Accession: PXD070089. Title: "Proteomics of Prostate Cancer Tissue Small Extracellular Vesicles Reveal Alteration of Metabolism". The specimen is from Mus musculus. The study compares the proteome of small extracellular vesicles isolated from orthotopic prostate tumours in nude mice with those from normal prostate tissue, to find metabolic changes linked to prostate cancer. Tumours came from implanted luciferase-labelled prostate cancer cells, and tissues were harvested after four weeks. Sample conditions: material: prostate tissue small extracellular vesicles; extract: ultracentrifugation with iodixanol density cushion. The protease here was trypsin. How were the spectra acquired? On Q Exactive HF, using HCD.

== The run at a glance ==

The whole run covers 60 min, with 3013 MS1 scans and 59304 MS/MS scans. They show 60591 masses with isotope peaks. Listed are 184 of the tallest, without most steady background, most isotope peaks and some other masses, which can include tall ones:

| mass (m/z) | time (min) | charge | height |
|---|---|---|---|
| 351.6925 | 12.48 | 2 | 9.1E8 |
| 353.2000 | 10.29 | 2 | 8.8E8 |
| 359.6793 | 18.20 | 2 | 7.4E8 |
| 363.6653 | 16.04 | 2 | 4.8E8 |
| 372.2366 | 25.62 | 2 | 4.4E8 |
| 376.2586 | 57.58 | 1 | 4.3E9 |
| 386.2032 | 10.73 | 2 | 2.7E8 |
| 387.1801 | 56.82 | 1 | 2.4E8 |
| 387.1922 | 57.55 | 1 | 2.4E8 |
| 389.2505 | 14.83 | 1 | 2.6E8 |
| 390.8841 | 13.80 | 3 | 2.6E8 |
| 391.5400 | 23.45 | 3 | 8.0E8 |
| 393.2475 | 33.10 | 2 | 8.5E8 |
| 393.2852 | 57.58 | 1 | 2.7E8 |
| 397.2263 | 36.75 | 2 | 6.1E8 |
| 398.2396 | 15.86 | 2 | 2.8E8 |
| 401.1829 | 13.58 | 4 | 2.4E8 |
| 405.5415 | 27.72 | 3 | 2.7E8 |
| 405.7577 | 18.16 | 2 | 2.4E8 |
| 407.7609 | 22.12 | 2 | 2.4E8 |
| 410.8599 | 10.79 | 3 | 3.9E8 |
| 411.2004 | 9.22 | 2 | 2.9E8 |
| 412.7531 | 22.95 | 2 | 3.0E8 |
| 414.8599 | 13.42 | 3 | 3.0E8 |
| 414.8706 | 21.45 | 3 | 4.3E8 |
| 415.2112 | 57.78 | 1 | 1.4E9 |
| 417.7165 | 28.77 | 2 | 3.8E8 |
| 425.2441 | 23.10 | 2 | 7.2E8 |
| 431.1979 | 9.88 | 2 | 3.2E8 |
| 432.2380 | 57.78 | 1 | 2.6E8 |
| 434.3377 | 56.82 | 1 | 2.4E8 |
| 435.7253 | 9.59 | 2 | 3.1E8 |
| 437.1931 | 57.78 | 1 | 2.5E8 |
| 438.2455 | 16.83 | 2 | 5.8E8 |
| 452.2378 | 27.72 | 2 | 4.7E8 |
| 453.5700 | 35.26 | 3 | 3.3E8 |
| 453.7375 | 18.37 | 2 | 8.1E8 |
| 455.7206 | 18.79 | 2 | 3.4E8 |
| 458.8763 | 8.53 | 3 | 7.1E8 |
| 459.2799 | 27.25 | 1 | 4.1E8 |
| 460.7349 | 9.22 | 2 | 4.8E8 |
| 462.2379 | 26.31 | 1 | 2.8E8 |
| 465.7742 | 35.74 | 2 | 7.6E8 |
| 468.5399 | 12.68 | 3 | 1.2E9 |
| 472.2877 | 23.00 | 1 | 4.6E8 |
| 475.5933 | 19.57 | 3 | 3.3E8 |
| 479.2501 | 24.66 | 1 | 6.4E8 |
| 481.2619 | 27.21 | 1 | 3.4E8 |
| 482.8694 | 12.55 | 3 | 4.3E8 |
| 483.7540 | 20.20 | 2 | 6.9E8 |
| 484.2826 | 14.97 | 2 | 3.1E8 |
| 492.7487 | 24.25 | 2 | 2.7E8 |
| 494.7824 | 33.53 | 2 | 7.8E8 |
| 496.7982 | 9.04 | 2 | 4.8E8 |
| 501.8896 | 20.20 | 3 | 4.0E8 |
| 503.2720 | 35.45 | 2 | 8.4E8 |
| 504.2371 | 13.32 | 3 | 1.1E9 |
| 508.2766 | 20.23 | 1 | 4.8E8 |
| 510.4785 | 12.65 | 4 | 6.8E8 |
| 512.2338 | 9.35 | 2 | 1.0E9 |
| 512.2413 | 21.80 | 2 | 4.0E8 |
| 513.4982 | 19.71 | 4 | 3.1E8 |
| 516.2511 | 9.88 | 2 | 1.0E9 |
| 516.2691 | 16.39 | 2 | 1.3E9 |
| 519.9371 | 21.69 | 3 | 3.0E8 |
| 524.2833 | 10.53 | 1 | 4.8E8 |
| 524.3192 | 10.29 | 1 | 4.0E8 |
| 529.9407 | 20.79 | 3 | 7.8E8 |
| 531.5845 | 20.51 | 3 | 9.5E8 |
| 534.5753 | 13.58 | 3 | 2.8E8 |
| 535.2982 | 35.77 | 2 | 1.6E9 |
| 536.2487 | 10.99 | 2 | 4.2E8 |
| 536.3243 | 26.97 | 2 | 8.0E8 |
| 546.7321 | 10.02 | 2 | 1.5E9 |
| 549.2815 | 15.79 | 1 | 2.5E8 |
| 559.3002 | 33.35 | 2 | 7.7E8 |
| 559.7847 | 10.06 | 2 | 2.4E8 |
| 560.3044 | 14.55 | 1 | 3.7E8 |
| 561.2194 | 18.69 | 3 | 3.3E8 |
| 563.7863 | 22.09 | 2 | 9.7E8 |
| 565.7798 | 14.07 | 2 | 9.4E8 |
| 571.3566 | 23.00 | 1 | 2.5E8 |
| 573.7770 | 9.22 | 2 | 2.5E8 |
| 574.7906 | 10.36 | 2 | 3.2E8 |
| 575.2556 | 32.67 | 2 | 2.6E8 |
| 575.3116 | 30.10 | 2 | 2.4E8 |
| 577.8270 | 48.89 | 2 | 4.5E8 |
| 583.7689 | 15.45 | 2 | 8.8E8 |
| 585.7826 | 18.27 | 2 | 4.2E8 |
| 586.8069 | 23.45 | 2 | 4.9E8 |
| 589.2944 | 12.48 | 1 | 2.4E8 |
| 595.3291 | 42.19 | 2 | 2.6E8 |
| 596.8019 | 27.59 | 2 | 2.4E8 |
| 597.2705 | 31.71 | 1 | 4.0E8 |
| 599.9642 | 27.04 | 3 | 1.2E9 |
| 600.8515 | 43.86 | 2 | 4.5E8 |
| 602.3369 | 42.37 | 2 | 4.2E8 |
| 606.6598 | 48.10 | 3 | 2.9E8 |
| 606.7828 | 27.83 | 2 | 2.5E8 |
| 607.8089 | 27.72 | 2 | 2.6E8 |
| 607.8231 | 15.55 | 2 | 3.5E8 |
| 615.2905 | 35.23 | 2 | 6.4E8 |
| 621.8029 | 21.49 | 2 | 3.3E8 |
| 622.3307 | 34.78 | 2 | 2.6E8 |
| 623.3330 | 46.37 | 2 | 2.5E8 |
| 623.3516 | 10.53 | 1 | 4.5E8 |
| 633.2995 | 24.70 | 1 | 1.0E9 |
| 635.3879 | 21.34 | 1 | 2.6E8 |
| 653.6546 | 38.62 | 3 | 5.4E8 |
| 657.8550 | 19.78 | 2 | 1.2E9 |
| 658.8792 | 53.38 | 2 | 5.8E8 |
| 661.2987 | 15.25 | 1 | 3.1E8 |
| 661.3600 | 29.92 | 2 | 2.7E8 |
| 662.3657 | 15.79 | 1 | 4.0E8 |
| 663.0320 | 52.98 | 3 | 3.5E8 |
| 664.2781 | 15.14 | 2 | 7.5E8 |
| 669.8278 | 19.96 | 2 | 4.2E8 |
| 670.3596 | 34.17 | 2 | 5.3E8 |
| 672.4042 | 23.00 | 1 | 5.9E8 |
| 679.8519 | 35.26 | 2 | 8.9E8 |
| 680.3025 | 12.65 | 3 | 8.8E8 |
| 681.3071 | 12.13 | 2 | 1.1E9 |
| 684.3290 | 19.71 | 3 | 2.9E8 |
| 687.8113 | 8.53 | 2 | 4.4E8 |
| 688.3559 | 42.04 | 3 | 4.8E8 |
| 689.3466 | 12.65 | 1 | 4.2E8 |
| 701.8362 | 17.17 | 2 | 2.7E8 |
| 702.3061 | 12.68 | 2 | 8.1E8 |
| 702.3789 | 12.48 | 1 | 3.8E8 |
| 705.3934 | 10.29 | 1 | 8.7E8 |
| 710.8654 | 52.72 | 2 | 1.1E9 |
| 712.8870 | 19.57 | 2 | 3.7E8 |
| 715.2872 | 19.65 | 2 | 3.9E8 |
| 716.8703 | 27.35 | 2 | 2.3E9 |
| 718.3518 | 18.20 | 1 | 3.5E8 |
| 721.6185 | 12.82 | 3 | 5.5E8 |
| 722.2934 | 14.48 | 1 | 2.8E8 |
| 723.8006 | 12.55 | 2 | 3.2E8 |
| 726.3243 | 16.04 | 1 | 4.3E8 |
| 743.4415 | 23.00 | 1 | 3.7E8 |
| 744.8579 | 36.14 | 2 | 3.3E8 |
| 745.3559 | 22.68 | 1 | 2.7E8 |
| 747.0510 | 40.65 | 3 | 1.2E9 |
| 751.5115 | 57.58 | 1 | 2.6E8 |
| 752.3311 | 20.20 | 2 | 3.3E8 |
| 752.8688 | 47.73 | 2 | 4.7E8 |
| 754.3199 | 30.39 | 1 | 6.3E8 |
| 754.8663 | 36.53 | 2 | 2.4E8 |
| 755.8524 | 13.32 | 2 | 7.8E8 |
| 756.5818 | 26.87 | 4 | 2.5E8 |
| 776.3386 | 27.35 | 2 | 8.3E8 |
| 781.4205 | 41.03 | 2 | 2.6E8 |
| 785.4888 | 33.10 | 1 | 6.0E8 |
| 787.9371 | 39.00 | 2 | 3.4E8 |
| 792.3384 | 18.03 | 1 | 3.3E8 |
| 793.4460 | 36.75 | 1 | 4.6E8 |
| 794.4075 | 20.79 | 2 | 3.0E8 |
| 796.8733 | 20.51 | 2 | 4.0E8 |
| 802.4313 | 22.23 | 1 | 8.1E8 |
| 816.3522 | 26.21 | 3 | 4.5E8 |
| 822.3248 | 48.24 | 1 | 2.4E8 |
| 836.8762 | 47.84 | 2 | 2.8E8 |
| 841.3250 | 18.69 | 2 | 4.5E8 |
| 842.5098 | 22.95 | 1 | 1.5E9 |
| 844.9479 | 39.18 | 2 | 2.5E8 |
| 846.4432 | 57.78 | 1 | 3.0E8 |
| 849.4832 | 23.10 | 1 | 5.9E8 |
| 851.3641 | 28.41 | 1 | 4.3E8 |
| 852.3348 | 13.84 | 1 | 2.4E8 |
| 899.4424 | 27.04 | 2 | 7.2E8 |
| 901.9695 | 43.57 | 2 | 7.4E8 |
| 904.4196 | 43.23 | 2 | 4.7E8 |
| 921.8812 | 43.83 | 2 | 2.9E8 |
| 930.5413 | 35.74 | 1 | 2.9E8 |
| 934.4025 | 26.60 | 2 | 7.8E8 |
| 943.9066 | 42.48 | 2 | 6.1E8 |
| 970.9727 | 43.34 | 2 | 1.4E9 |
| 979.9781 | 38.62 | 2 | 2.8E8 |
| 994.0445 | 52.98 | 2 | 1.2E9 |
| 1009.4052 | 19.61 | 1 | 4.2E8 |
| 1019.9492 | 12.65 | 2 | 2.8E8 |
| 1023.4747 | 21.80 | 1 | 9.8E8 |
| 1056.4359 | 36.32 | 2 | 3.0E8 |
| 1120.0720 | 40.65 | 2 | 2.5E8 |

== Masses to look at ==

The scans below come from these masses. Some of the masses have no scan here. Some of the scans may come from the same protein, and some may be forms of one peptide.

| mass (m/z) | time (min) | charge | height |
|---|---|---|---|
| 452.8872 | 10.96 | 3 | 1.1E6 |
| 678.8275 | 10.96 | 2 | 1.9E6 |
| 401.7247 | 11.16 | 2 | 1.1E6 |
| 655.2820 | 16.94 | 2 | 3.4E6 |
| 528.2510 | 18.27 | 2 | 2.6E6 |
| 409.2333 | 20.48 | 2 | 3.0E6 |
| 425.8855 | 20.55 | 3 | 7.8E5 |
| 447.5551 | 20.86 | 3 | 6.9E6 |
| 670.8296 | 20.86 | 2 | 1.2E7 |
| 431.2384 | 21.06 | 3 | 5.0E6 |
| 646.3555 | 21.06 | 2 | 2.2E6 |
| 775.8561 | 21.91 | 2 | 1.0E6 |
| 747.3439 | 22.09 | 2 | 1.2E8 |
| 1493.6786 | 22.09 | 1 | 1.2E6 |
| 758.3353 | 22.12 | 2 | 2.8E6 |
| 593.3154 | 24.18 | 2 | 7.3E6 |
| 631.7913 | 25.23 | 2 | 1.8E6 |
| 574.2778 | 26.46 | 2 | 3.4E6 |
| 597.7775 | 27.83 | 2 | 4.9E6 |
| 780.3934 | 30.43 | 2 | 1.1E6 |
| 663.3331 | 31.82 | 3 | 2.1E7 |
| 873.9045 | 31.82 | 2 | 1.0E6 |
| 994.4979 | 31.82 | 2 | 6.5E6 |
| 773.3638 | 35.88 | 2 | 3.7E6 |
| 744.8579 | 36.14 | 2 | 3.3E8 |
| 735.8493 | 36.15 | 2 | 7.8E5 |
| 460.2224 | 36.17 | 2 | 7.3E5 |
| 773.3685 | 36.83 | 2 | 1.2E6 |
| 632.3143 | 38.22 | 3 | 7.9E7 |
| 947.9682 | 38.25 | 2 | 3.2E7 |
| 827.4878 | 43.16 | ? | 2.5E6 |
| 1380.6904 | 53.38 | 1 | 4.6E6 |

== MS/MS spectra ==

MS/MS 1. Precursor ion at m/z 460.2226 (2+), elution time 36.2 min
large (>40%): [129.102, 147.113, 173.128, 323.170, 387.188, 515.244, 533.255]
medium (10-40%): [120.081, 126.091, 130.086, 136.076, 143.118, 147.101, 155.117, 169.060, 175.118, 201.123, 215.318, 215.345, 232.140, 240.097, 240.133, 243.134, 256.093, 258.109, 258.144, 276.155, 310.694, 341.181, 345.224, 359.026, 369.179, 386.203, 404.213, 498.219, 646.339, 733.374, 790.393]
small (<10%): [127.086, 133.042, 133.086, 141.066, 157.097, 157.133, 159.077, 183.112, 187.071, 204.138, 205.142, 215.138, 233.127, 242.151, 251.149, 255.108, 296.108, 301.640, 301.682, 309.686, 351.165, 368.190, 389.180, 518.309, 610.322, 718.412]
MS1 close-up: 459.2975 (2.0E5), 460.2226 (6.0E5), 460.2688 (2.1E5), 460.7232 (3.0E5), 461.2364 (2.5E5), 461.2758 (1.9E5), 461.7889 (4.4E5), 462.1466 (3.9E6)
Proposed sequence: EGSLEQEK, probability 99%
Labelled peaks:
147.113 → y1
276.155 → y2
404.213 → y3
533.255 → y4
646.339 → y5
733.374 → y6
790.393 → y7
187.071 → b2
387.188 → b4
129.102 → y1-H2O
130.086 → y1-NH3
258.144 → y2-H2O
386.203 → y3-H2O
515.244 → y4-H2O
169.060 → b2-H2O
256.093 → b3-H2O
369.179 → b4-H2O
498.219 → b5-H2O
159.077 → a2
173.128 → SL-CO internal
183.112 → SL-H2O internal
201.123 → SL internal
215.138 → LE-CO internal
240.097 → EQ-H2O internal
243.134 → LE internal
258.109 → EQ internal

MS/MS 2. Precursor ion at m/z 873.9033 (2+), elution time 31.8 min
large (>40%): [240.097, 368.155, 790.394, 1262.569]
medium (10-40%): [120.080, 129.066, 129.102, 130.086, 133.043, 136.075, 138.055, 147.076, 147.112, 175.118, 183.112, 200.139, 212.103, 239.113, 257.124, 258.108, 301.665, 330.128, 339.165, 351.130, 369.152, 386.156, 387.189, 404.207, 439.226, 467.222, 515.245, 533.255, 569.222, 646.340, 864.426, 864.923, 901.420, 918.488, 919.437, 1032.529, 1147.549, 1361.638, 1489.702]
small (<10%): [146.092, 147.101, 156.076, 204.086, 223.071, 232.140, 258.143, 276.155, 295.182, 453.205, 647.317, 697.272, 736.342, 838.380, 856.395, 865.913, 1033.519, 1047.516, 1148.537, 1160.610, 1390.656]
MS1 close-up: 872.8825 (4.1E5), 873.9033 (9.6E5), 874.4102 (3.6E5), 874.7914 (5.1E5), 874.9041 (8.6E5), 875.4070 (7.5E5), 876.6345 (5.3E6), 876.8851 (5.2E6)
Relative to scan 1, this peptide measures about 827.36 Da heavier. Recurring here: scan 1's y1, y2, y4, y5 and y7.
Proposed sequence: EQQVDDLEGSLEQEK, probability 99%
Labelled peaks:
147.112 → y1
276.155 → y2
533.255 → y4
646.340 → y5
790.394 → y7
919.437 → y8
1032.529 → y9
1147.549 → y10
1262.569 → y11
1361.638 → y12
1489.702 → y13
258.108 → b2
129.102 → y1-H2O
130.086 → y1-NH3
258.143 → y2-H2O
387.189 → y3-NH3
515.245 → y4-H2O
901.420 → y8-H2O
736.342 → y13-H2O 2+
240.097 → b2-H2O
368.155 → b3-H2O
467.222 → b4-H2O
697.272 → b6-H2O
257.124 → QQ internal
330.128 → VDD internal

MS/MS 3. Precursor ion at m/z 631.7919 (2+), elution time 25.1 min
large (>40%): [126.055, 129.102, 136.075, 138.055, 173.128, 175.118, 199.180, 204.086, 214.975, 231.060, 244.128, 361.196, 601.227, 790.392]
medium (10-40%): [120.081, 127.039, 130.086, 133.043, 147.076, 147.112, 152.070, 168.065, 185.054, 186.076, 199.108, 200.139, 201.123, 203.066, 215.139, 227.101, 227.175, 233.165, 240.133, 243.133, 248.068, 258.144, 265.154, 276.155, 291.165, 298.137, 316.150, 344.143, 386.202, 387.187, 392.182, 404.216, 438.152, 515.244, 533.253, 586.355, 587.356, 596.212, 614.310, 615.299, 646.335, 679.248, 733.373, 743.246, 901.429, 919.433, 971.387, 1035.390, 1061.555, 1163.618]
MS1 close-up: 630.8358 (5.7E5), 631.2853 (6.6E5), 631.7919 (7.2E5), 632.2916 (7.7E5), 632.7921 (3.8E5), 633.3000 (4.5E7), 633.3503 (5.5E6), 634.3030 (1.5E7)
Compared with scan 1, the neutral mass is about 343.14 Da heavier. Recurring here: scan 1's y1, y2, y3, y4, y5, y6 and y7.
Proposed sequence: DDLEGSLEQEK, probability 99%
Labelled peaks:
147.112 → y1
276.155 → y2
404.216 → y3
533.253 → y4
646.335 → y5
733.373 → y6
790.392 → y7
919.433 → y8
231.060 → b2
344.143 → b3
129.102 → y1-H2O
130.086 → y1-NH3
258.144 → y2-H2O
386.202 → y3-H2O
387.187 → y3-NH3
515.244 → y4-H2O
901.429 → y8-H2O
203.066 → a2
316.150 → a3

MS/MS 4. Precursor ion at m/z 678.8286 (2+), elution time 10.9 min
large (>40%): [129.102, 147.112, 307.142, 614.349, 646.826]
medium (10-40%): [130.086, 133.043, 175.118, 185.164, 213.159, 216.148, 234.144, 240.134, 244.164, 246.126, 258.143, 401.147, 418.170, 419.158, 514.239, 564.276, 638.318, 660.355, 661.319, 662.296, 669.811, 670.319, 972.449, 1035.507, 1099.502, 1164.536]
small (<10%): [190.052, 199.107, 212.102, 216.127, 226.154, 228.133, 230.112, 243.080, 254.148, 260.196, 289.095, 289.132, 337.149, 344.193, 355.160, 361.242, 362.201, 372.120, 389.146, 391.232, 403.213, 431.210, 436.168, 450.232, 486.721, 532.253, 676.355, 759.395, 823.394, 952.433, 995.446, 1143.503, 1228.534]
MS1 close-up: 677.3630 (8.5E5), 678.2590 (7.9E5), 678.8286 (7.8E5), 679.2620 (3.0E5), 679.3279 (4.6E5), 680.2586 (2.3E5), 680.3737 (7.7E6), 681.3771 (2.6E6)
Proposed sequence: KEFEM(ox)SNLQSK, probability 99%
Labelled peaks:
147.112 → y1
234.144 → y2
362.201 → y3
676.355 → y6
823.394 → y7
952.433 → y8
1099.502 → y9
1228.534 → y10
258.143 → b2
995.446 → b8
129.102 → y1-H2O
130.086 → y1-NH3
344.193 → y3-H2O
759.395 → y7-CH4SO
1035.507 → y9-CH4SO
240.134 → b2-H2O
646.826 → precursor-CH4SO 2+
669.811 → precursor-H2O 2+
670.319 → precursor-H2O 2+ isotope

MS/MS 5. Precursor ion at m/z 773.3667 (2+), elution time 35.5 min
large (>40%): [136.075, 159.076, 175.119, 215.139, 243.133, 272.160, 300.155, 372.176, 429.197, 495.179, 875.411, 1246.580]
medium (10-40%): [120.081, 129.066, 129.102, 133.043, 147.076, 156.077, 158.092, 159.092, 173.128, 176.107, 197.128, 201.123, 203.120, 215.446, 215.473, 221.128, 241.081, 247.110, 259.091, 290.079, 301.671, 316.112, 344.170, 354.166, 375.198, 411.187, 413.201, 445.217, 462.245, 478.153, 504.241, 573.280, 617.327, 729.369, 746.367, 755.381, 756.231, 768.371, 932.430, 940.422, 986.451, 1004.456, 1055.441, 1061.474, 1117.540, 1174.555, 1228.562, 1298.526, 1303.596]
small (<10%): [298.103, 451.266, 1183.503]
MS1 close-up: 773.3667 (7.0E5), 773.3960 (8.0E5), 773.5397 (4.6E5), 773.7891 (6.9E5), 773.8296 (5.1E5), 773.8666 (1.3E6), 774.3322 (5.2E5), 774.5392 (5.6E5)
Proposed sequence: IE(cam)ELEEEIEAER, probability 35%; IEELE(cam)EEIEAER, probability 15%; IEELE(cam)EELEAER, probability 15%; IEE(cam)LEEEIEAER, probability 5%
Labelled peaks (best match):
175.119 → y1
375.198 → y3
504.241 → y4
617.327 → y5
746.367 → y6
875.411 → y7
1004.456 → y8
1117.540 → y9
1246.580 → y10
300.155 → b2
429.197 → b3
158.092 → y1-NH3
1228.562 → y10-H2O
411.187 → b3-H2O
272.160 → a2
354.166 → ELE-H2O internal
372.176 → ELE internal

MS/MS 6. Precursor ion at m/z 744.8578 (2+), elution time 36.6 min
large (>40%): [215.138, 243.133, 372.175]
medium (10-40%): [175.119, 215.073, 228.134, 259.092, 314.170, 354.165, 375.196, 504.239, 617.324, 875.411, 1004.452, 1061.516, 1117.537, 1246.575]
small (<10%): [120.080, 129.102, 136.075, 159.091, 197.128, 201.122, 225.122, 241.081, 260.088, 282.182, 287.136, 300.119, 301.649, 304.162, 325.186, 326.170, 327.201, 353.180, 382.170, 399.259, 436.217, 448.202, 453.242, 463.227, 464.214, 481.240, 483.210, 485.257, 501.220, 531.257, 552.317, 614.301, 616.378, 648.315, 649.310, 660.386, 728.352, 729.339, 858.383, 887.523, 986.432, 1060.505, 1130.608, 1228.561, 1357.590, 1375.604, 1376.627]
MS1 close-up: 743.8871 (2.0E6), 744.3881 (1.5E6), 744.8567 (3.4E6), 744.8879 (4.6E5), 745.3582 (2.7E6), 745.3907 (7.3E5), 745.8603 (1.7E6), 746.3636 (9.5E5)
Proposed sequence: IEELEEEIEAER, probability 50%; IEELEEELEAER, probability 50%
Labelled peaks (best match):
175.119 → y1
304.162 → y2
375.196 → y3
504.239 → y4
617.324 → y5
875.411 → y7
1004.452 → y8
1117.537 → y9
1246.575 → y10
1375.604 → y11
243.133 → b2
372.175 → b3
485.257 → b4
614.301 → b5
287.136 → y2-NH3
728.352 → y6-H2O
729.339 → y6-NH3
858.383 → y7-NH3
986.432 → y8-H2O
1228.561 → y10-H2O
1357.590 → y11-H2O
225.122 → b2-H2O
354.165 → b3-H2O
215.138 → a2
241.081 → EE-H2O internal
259.092 → EE internal
314.170 → IEA internal
501.220 → EELE internal

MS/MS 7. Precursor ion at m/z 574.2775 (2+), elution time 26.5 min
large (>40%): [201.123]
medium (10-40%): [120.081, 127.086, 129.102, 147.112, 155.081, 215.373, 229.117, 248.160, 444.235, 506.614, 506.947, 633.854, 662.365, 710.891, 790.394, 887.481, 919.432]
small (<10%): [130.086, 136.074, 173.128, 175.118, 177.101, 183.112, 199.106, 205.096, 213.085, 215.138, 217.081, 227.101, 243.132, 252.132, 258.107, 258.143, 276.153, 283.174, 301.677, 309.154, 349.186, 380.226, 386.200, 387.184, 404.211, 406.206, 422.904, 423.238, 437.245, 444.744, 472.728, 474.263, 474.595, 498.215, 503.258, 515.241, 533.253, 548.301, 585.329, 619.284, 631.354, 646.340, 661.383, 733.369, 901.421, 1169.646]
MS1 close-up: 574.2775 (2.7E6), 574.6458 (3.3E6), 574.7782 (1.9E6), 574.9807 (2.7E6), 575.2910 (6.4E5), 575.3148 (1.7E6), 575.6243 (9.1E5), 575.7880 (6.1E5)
Relative to scan 3, this peptide measures about 115.03 Da lighter. The peaks in common include scan 3's y1, y2, y3, y4, y5, y6, y7 and y8. Shifted by that mass: that scan's b3 to 229.117 (b2 here).
Proposed sequence: DLEGSLEQEK, probability 99%
Labelled peaks:
147.112 → y1
276.153 → y2
404.211 → y3
533.253 → y4
646.340 → y5
733.369 → y6
790.394 → y7
919.432 → y8
229.117 → b2
129.102 → y1-H2O
130.086 → y1-NH3
258.143 → y2-H2O
386.200 → y3-H2O
387.184 → y3-NH3
515.241 → y4-H2O
901.421 → y8-H2O
201.123 → a2

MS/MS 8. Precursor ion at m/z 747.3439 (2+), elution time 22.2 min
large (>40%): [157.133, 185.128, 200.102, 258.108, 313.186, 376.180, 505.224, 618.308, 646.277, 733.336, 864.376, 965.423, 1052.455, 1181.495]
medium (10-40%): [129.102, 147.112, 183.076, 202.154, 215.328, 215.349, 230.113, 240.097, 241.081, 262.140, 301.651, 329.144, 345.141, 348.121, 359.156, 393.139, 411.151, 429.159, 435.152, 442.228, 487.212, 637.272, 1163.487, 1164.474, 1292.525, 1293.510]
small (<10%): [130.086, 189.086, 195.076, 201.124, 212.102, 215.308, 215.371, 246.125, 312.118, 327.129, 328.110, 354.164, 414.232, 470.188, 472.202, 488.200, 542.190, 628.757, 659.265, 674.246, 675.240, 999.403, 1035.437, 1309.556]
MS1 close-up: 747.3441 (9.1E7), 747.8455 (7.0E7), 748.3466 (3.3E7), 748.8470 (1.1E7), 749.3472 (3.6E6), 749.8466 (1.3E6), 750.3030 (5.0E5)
Proposed sequence: LAQESTMDIENDK, probability 99%
Labelled peaks:
147.112 → y1
262.140 → y2
376.180 → y3
505.224 → y4
618.308 → y5
733.336 → y6
864.376 → y7
965.423 → y8
1052.455 → y9
1181.495 → y10
1309.556 → y11
185.128 → b2
313.186 → b3
442.228 → b4
129.102 → y1-H2O
130.086 → y1-NH3
359.156 → y3-NH3
487.212 → y4-H2O
488.200 → y4-NH3
1035.437 → y9-NH3
1163.487 → y10-H2O
1164.474 → y10-NH3
1292.525 → y11-NH3
646.277 → y11-H2O 2+
157.133 → a2
414.232 → a4
189.086 → ST internal
200.102 → AQ internal
230.113 → QE-CO internal
240.097 → QE-H2O internal
258.108 → QE internal
327.129 → QES-H2O internal
329.144 → AQE internal
345.141 → QES internal
348.121 → TMD internal
435.152 → STMD internal
472.202 → DIEN internal

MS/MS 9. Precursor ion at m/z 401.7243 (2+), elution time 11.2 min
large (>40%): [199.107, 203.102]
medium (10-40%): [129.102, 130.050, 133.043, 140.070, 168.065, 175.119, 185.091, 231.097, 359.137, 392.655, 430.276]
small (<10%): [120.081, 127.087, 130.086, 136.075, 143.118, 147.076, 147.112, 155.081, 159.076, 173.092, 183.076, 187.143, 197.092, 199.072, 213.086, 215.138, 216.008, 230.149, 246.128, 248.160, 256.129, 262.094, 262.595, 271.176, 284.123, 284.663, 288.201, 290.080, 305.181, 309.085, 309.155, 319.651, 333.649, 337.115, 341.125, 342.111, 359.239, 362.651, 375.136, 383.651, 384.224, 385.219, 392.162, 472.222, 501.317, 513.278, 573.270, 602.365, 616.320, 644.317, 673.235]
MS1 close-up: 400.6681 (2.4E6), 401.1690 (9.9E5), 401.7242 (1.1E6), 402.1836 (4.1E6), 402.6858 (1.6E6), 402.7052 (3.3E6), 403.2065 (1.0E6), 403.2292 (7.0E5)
Proposed sequence: EATAAALR, probability 90%
Labelled peaks:
175.119 → y1
288.201 → y2
359.239 → y3
430.276 → y4
501.317 → y5
602.365 → y6
271.176 → y2-NH3
183.076 → b2-H2O
284.123 → b3-H2O
173.092 → a2

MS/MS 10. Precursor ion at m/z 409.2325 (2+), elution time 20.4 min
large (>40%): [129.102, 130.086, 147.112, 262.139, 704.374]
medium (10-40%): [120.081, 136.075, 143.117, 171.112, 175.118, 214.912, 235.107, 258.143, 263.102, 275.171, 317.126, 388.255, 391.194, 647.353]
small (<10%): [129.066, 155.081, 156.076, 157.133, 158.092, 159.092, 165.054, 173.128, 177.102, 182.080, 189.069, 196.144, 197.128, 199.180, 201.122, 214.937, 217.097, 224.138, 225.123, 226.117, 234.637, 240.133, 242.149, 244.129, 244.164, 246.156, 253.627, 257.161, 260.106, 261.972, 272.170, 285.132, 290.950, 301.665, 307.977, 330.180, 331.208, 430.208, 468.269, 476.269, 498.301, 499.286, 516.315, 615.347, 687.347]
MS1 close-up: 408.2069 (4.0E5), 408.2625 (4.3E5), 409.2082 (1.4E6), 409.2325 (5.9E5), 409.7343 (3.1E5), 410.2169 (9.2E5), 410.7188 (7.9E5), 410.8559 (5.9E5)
Proposed sequence: LGMQLQK, probability 99%
Labelled peaks:
147.112 → y1
275.171 → y2
388.255 → y3
516.315 → y4
647.353 → y5
704.374 → y6
171.112 → b2
430.208 → b4
129.102 → y1-H2O
130.086 → y1-NH3
257.161 → y2-H2O
258.143 → y2-NH3
498.301 → y4-H2O
499.286 → y4-NH3
687.347 → y6-NH3
143.117 → a2
317.126 → GMQ internal

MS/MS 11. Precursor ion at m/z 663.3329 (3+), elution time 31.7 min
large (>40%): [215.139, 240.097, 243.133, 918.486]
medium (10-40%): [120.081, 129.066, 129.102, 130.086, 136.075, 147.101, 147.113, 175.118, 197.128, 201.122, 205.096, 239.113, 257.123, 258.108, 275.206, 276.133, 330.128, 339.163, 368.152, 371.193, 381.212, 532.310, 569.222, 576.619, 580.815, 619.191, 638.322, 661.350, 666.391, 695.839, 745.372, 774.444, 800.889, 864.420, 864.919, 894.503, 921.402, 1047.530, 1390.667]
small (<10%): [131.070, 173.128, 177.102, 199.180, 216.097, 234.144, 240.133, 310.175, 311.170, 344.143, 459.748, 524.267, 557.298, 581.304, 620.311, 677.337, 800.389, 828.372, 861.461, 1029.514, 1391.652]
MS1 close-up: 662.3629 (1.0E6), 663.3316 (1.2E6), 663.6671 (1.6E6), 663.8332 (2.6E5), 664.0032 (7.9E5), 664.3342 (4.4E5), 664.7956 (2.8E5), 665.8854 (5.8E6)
Proposed sequence: LEQQVDDLEGSLEQEKK, probability 99%
Labelled peaks:
147.113 → y1
275.206 → y2
532.310 → y4
661.350 → y5
861.461 → y7
918.486 → y8
459.748 → y8 2+
1047.530 → y9
524.267 → y9 2+
580.815 → y10 2+
638.322 → y11 2+
1390.667 → y12
695.839 → y12 2+
745.372 → y13 2+
243.133 → b2
371.193 → b3
828.372 → b7
129.102 → y1-H2O
130.086 → y1-NH3
1029.514 → y9-H2O
800.389 → y14-H2O 2+
800.889 → y14-NH3 2+
864.420 → y15-H2O 2+
864.919 → y15-NH3 2+
215.139 → a2
173.128 → SL-CO internal
201.122 → SL internal
240.097 → EQ-H2O internal
257.123 → QQ internal
258.108 → EQ internal
330.128 → VDD internal
344.143 → DDL internal

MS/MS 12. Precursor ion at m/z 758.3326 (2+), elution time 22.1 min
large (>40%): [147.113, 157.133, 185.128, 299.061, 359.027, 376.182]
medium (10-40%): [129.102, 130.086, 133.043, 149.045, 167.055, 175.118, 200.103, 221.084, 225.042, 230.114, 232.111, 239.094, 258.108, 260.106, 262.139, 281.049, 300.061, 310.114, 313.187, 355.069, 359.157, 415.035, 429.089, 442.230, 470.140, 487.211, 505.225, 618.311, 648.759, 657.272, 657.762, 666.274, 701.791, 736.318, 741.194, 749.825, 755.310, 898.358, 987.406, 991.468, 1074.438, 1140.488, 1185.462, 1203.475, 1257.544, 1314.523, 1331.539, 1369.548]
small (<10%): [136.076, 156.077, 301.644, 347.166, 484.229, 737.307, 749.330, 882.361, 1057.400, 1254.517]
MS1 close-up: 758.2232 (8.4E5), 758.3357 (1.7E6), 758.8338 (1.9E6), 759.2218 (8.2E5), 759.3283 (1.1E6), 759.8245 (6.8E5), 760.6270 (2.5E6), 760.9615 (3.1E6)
Relative to scan 8, the neutral mass is about 21.98 Da heavier. Recurring here: that scan's b2, b3, b4, y1, y2, y3, y4 and y5. Moved by the same mass: that scan's y6 to 755.310, y8 to 987.406, y9 to 1074.438, y10 to 1203.475, y11 to 1331.539.
Proposed sequence: LAQESTMDIENDK with a sodium ion in place of a proton (+21.982 Da); the site is not settled, probability 90%
Labelled peaks:
147.113 → y1
262.139 → y2
376.182 → y3
505.225 → y4
618.311 → y5
755.310 → y6
987.406 → y8
1074.438 → y9
1203.475 → y10
1331.539 → y11
666.274 → y11 2+
701.791 → y12 2+
185.128 → b2
313.187 → b3
442.230 → b4
898.358 → b8
1140.488 → b10
1254.517 → b11
1369.548 → b12
129.102 → y1-H2O
130.086 → y1-NH3
359.157 → y3-NH3
487.211 → y4-H2O
737.307 → y6-H2O
1057.400 → y9-NH3
1185.462 → y10-H2O
1314.523 → y11-NH3
657.272 → y11-H2O 2+
657.762 → y11-NH3 2+
157.133 → a2
749.330 → precursor-H2O 2+
749.825 → precursor-NH3 2+
200.103 → AQ internal
230.114 → QE-CO internal
258.108 → QE internal

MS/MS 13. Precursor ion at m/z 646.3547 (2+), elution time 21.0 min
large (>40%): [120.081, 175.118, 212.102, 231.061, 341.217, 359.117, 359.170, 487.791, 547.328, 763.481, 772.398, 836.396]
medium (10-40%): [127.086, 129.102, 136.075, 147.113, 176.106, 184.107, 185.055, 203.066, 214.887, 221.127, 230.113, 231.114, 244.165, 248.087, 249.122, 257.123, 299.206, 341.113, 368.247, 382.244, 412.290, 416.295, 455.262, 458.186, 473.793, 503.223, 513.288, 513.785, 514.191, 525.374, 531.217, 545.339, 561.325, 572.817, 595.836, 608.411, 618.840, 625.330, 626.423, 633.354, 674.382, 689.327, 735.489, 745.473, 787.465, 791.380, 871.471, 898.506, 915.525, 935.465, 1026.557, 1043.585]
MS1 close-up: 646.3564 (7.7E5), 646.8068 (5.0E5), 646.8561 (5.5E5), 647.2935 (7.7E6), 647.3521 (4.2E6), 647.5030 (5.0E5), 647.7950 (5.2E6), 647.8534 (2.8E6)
Proposed sequence: FTQQIEELKR, probability 99%
Labelled peaks:
175.118 → y1
416.295 → y3
545.339 → y4
674.382 → y5
787.465 → y6
915.525 → y7
1043.585 → y8
572.817 → y9 2+
249.122 → b2
1026.557 → y8-NH3
513.288 → y8-H2O 2+
513.785 → y8-NH3 2+
231.114 → b2-H2O
359.170 → b3-H2O
221.127 → a2
120.081 → imm F

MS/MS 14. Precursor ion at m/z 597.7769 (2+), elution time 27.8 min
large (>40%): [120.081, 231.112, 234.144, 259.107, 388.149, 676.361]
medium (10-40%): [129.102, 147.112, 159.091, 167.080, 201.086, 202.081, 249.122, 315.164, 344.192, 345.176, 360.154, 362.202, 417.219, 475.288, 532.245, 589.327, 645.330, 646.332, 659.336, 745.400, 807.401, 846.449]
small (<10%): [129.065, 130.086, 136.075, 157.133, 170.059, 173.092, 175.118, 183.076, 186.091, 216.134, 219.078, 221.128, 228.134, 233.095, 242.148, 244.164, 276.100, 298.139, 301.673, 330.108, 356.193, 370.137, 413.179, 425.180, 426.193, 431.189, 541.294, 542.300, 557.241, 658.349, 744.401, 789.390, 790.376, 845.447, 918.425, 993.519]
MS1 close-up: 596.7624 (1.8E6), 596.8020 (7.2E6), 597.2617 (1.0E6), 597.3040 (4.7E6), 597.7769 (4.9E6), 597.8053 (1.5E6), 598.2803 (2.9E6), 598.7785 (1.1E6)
Relative to scan 4, the neutral mass is about 162.10 Da lighter. The peaks in common include scan 4's y1, y2, y3 and y6.
Proposed sequence: EFE(-h2o)MSNLQSK, probability 55%; E(-h2o)FEMSNLQSK, probability 30%
Labelled peaks (best match):
147.112 → y1
234.144 → y2
362.202 → y3
475.288 → y4
589.327 → y5
676.361 → y6
807.401 → y7
918.425 → y8
388.149 → b3
129.102 → y1-H2O
130.086 → y1-NH3
216.134 → y2-H2O
344.192 → y3-H2O
345.176 → y3-NH3
658.349 → y6-H2O
659.336 → y6-NH3
789.390 → y7-H2O
790.376 → y7-NH3
259.107 → b2-H2O
370.137 → b3-H2O
249.122 → a2
360.154 → a3
202.081 → SN internal
219.078 → MS internal
228.134 → NL internal
242.148 → LQ internal
315.164 → SNL internal
330.108 → E(-h2o)MS internal
356.193 → NLQ internal
120.081 → imm F

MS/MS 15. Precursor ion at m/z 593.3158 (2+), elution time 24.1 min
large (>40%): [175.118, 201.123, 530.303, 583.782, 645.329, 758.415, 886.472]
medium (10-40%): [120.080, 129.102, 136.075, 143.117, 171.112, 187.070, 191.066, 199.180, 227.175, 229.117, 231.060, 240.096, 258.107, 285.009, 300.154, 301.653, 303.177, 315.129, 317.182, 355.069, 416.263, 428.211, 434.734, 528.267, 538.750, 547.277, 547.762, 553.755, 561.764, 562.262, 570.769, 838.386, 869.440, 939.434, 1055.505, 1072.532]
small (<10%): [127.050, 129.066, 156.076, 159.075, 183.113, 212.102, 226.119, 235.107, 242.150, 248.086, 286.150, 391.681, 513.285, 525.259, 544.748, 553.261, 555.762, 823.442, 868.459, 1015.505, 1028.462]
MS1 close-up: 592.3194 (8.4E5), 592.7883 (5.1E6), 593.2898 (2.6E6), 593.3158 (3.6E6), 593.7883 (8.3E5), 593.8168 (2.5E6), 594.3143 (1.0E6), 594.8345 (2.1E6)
Proposed sequence: LGEQIDNLQR, probability 99%
Labelled peaks:
175.118 → y1
303.177 → y2
416.263 → y3
530.303 → y4
645.329 → y5
758.415 → y6
886.472 → y7
1015.505 → y8
1072.532 → y9
171.112 → b2
300.154 → b3
428.211 → b4
286.150 → y2-NH3
868.459 → y7-H2O
869.440 → y7-NH3
434.734 → y7-H2O 2+
1055.505 → y9-NH3
143.117 → a2
159.075 → GE-CO internal
187.070 → GE internal
201.123 → ID-CO internal
229.117 → ID internal
240.096 → EQ-H2O internal
242.150 → QI internal
258.107 → EQ internal
315.129 → GEQ internal

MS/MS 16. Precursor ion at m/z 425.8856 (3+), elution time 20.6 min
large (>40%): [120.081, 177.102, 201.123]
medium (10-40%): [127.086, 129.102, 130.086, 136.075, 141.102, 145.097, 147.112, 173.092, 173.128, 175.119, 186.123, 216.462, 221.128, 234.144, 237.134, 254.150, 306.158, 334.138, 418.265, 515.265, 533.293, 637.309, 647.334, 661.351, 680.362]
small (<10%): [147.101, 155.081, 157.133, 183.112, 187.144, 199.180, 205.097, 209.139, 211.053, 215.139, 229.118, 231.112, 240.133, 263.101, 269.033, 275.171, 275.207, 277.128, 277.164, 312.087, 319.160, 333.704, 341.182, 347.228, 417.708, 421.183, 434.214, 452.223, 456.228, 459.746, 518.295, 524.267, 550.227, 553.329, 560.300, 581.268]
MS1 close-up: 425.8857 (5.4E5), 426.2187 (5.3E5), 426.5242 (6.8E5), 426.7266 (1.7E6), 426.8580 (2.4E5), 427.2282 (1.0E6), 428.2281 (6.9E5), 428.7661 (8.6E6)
Against scan 7, this peptide measures about 128.09 Da heavier. Shared peaks include that scan's b2 and y1. Shifted by that mass: that scan's y4 to 661.351 (y5 here).
Proposed sequence: DLEGSLEQEKK, probability 70%
Labelled peaks:
147.112 → y1
275.207 → y2
661.351 → y5
459.746 → y8 2+
524.267 → y9 2+
229.118 → b2
129.102 → y1-H2O
130.086 → y1-NH3
515.265 → y9-H2O 2+
201.123 → a2

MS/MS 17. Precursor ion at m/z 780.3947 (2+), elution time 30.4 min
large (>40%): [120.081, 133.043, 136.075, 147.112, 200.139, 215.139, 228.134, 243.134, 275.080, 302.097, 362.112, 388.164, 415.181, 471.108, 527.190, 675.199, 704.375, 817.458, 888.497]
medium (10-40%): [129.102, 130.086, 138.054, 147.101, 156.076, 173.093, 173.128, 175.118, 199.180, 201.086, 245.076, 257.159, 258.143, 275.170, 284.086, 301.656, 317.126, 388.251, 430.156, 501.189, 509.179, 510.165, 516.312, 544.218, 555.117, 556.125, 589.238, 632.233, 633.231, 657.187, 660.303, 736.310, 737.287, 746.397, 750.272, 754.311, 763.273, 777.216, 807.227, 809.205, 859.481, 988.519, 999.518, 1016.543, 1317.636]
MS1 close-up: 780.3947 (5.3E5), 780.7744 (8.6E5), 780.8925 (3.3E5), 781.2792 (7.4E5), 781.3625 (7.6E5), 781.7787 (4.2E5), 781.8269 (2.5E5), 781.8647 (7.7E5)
Compared with scan 10, this peptide measures about 742.32 Da heavier. Recurring here: scan 10's y1, y2, y3, y4 and y6.
Proposed sequence: IED(cam)EQALGMQLQK, probability 75%
Labelled peaks:
147.112 → y1
275.170 → y2
388.251 → y3
516.312 → y4
704.375 → y6
817.458 → y7
888.497 → y8
1016.543 → y9
1317.636 → y11
243.134 → b2
415.181 → b3
544.218 → b4
129.102 → y1-H2O
130.086 → y1-NH3
257.159 → y2-H2O
258.143 → y2-NH3
999.518 → y9-NH3
215.139 → a2
317.126 → GMQ internal
430.156 → D(cam)EQ internal
501.189 → D(cam)EQA internal

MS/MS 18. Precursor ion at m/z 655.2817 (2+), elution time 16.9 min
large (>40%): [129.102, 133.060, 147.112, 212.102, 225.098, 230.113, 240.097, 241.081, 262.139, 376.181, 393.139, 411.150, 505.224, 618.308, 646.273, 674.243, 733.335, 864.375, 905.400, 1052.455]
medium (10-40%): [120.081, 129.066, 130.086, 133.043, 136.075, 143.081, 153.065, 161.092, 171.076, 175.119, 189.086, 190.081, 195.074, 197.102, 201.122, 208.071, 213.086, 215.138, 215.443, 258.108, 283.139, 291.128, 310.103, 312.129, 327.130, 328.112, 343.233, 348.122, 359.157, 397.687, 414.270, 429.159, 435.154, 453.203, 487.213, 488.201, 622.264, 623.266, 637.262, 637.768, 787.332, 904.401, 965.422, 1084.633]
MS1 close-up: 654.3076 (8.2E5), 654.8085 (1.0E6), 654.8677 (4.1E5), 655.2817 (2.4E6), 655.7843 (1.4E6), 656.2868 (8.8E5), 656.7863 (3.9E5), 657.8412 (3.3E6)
Relative to scan 8, the neutral mass is about 184.12 Da lighter. Recurring here: scan 8's y2, y3, y4, y5, y6, y7, y8 and y9. Moved by the same mass: scan 8's b4 to 258.108 (b2 here).
Proposed sequence: QESTMDIENDK, probability 99%
Labelled peaks:
147.112 → y1
262.139 → y2
376.181 → y3
505.224 → y4
618.308 → y5
733.335 → y6
864.375 → y7
965.422 → y8
1052.455 → y9
258.108 → b2
129.102 → y1-H2O
130.086 → y1-NH3
359.157 → y3-NH3
487.213 → y4-H2O
488.201 → y4-NH3
240.097 → b2-H2O
241.081 → b2-NH3
327.130 → b3-H2O
328.112 → b3-NH3
429.159 → b4-NH3
674.243 → b6-H2O
787.332 → b7-H2O
230.113 → a2
646.273 → precursor-H2O 2+
161.092 → ST-CO internal
171.076 → ST-H2O internal
189.086 → ST internal
348.122 → TMD internal
435.154 → STMD internal

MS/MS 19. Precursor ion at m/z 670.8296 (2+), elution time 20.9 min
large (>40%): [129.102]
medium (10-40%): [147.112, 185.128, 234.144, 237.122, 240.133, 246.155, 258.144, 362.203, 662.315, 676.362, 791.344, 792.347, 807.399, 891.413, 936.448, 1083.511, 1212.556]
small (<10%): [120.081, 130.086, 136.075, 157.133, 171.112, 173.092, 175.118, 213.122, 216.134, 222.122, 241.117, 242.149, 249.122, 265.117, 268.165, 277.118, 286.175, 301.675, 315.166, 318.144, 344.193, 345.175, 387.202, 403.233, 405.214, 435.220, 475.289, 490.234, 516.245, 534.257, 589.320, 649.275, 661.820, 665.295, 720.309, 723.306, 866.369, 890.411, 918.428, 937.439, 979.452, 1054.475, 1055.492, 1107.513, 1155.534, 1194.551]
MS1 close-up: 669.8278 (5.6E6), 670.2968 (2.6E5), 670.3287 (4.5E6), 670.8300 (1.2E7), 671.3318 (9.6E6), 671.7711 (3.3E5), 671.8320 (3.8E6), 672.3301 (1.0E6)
Compared with scan 4, the neutral mass is about 16.00 Da lighter. Recurring here: scan 4's b2, y1, y2, y3 and y6. Moved by the same mass: scan 4's b8 to 979.452, y7 to 807.399, y8 to 936.448, y9 to 1083.511, y10 to 1212.556.
Proposed sequence: KEFEMSNLQSK, probability 99%
Labelled peaks:
147.112 → y1
234.144 → y2
362.203 → y3
475.289 → y4
589.320 → y5
676.362 → y6
807.399 → y7
936.448 → y8
1083.511 → y9
1212.556 → y10
258.144 → b2
405.214 → b3
534.257 → b4
665.295 → b5
866.369 → b7
979.452 → b8
490.234 → b8 2+
1107.513 → b9
1194.551 → b10
129.102 → y1-H2O
130.086 → y1-NH3
216.134 → y2-H2O
344.193 → y3-H2O
345.175 → y3-NH3
918.428 → y8-H2O
240.133 → b2-H2O
241.117 → b2-NH3
387.202 → b3-H2O
516.245 → b4-H2O
661.820 → precursor-H2O 2+
662.315 → precursor-NH3 2+
242.149 → LQ internal
249.122 → EF-CO internal
277.118 → EF internal
315.166 → SNL internal
120.081 → imm F

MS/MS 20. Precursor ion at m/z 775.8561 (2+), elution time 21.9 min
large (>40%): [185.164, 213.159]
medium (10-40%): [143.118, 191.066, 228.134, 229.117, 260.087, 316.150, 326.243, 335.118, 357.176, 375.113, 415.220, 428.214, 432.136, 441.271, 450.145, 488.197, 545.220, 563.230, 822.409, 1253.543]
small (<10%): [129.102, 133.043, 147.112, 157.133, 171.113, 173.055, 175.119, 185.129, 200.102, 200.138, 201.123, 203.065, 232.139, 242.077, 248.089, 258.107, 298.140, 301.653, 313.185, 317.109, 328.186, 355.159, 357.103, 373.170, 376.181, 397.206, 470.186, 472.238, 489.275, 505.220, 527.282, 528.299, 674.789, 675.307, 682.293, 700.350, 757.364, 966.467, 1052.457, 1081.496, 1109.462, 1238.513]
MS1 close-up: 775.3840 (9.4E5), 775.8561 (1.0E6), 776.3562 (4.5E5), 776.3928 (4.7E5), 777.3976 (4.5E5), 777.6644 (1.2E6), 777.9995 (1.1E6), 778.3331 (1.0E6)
Proposed sequence: LAQE(cam)STMDIENDK, probability 15%; LAQESTM(cam)DIENDK, probability 10%; LAQESTMD(cam)IENDK, probability 10%
Labelled peaks (best match):
147.112 → y1
376.181 → y3
505.220 → y4
1052.457 → y9
1238.513 → y10
185.129 → b2
313.185 → b3
129.102 → y1-H2O
488.197 → y4-NH3
674.789 → y11-H2O 2+
157.133 → a2

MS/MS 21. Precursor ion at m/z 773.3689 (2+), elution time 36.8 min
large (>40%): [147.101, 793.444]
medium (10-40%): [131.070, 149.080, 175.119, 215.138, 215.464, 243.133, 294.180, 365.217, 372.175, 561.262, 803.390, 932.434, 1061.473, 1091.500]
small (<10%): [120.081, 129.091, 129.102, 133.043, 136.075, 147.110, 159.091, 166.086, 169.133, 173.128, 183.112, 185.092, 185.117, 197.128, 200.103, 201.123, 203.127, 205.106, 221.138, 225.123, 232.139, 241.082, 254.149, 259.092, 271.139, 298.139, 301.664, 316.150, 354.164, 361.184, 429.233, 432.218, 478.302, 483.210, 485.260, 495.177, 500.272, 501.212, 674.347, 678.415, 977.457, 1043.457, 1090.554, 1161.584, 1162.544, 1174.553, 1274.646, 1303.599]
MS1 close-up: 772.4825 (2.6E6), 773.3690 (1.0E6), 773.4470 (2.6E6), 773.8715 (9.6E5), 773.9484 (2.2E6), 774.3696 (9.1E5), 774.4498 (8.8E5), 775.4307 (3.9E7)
Proposed sequence: IEELEEEIEAE(cam)R, probability 35%; IEELEEELEAE(cam)R, probability 35%
Labelled peaks (best match):
175.119 → y1
361.184 → y2
432.218 → y3
561.262 → y4
674.347 → y5
803.390 → y6
932.434 → y7
1061.473 → y8
1174.553 → y9
1303.599 → y10
243.133 → b2
372.175 → b3
485.260 → b4
1043.457 → y8-H2O
225.123 → b2-H2O
354.164 → b3-H2O
215.138 → a2

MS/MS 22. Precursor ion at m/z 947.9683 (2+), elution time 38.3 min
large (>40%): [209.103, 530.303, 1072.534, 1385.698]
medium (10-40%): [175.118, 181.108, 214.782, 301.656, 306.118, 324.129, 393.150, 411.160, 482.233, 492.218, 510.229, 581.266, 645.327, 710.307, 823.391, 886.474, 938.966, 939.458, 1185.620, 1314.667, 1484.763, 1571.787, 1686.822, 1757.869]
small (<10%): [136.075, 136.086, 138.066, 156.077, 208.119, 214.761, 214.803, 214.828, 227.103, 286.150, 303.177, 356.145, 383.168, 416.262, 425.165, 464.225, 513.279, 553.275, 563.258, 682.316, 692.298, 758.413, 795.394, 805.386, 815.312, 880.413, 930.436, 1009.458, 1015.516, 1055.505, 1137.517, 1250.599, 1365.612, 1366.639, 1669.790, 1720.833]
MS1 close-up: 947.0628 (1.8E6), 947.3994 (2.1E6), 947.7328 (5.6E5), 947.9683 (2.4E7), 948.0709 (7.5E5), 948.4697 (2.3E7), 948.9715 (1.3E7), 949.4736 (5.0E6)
Relative to scan 15, the neutral mass is about 709.31 Da heavier. Recurring here: scan 15's y2, y3, y4, y5, y6, y7, y8 and y9. Shifted by that mass: that scan's b2 to 880.413 (b9 here), b3 to 1009.458 (b10 here), b4 to 1137.517 (b11 here).
Proposed sequence: HADSVAELGEQIDNLQR, probability 99%
Labelled peaks:
175.118 → y1
303.177 → y2
416.262 → y3
530.303 → y4
645.327 → y5
758.413 → y6
886.474 → y7
1015.516 → y8
1072.534 → y9
1185.620 → y10
1314.667 → y11
1385.698 → y12
1484.763 → y13
1571.787 → y14
1686.822 → y15
1757.869 → y16
209.103 → b2
324.129 → b3
411.160 → b4
510.229 → b5
581.266 → b6
710.307 → b7
823.391 → b8
880.413 → b9
1009.458 → b10
1137.517 → b11
1250.599 → b12
1365.612 → b13
286.150 → y2-NH3
513.279 → y4-NH3
1055.505 → y9-NH3
1669.790 → y15-NH3
306.118 → b3-H2O
393.150 → b4-H2O
492.218 → b5-H2O
563.258 → b6-H2O
692.298 → b7-H2O
805.386 → b8-H2O
181.108 → a2
383.168 → a4
482.233 → a5
553.275 → a6
682.316 → a7
795.394 → a8
938.966 → precursor-H2O 2+
939.458 → precursor-NH3 2+

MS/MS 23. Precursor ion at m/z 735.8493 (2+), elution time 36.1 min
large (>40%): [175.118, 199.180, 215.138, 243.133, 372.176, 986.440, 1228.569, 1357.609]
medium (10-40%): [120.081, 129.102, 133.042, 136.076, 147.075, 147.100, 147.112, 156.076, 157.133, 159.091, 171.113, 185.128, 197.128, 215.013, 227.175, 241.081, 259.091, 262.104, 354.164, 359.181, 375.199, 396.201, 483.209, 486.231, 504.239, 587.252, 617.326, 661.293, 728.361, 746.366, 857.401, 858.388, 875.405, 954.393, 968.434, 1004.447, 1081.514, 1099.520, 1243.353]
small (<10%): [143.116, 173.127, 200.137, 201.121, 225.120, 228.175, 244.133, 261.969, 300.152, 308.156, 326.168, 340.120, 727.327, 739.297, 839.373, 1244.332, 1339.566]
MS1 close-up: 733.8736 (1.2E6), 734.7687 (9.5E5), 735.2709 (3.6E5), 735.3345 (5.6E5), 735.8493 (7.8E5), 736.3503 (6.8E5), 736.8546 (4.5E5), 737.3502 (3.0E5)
Proposed sequence: none found

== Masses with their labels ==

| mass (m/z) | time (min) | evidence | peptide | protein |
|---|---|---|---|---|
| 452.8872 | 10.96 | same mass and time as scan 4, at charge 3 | KEFEM(ox)SNLQSK | Myh4 (or a close relative) |
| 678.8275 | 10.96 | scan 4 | KEFEM(ox)SNLQSK | Myh4 (or a close relative) |
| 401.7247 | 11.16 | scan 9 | EATAAALR | Myh4 (or a close relative) |
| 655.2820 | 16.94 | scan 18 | QESTMDIENDK | Myh4 (or a close relative) |
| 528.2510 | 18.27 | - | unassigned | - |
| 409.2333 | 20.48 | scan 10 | LGMQLQK | Myh4 (or a close relative) |
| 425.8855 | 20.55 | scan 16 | DLEGSLEQEKK (uncertain) | Myh4 (or a close relative), if the peptide is right |
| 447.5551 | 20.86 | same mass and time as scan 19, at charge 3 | KEFEMSNLQSK | Myh4 (or a close relative) |
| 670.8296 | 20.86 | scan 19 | KEFEMSNLQSK | Myh4 (or a close relative) |
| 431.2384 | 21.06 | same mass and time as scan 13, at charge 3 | FTQQIEELKR | Myh4 (or a close relative) |
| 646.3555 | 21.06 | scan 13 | FTQQIEELKR | Myh4 (or a close relative) |
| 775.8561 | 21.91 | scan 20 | LAQE(cam)STMDIENDK (only a guess) | Myh4 (or a close relative), if the peptide is right |
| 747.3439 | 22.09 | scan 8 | LAQESTMDIENDK | Myh4 (or a close relative) |
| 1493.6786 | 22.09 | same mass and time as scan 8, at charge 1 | LAQESTMDIENDK | Myh4 (or a close relative) |
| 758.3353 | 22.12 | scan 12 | LAQESTMDIENDK plus a sodium ion in place of a proton (+21.982 Da), site not determined | Myh4 (or a close relative) |
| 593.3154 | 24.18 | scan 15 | LGEQIDNLQR | Myh4 (or a close relative) |
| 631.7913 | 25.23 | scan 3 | DDLEGSLEQEK | Myh4 (or a close relative) |
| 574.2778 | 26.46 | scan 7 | DLEGSLEQEK | Myh4 (or a close relative) |
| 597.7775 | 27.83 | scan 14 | EFE(-h2o)MSNLQSK (site uncertain) | Myh4 (or a close relative) |
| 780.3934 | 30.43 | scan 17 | IED(cam)EQALGMQLQK (uncertain) | Myh4 (or a close relative), if the peptide is right |
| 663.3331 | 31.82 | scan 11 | LEQQVDDLEGSLEQEKK | Myh4 (or a close relative) |
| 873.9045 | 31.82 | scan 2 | EQQVDDLEGSLEQEK | Myh4 (or a close relative) |
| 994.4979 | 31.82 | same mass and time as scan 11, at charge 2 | LEQQVDDLEGSLEQEKK | Myh4 (or a close relative) |
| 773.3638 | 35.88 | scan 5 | IE(cam)ELEEEIEAER (only a guess) | Myh4 (or a close relative), if the peptide is right |
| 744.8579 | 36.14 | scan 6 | IEELEEEIEAER (I or L uncertain) | Myh4 (or a close relative) |
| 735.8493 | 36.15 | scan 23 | unassigned | - |
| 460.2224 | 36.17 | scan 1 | EGSLEQEK | Myh4 (or a close relative) |
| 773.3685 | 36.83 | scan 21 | IEELEEEIEAE(cam)R (only a guess) | Myh4 (or a close relative), if the peptide is right |
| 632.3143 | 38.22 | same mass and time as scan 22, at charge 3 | HADSVAELGEQIDNLQR | Myh4 (or a close relative) |
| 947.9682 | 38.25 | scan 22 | HADSVAELGEQIDNLQR | Myh4 (or a close relative) |
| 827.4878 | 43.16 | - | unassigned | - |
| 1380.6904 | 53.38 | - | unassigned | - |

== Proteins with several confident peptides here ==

- Scans 1, 2, 3, 4, 6, 7, 8, 9, 10, 11, 12, 13, 14, 15, 18, 19 and 22: 15 peptides of Myosin-4 (Myh4, Q5SX39). These scans cover residues 1031-1047, 1065-1077, 1087-1097, 1104-1110, 1119-1130, 1190-1197, 1200-1216 and 1312-1321 of its 1939 residues. Each could also come from a close relative. Scans 5, 16, 17, 20 and 21 may belong here too.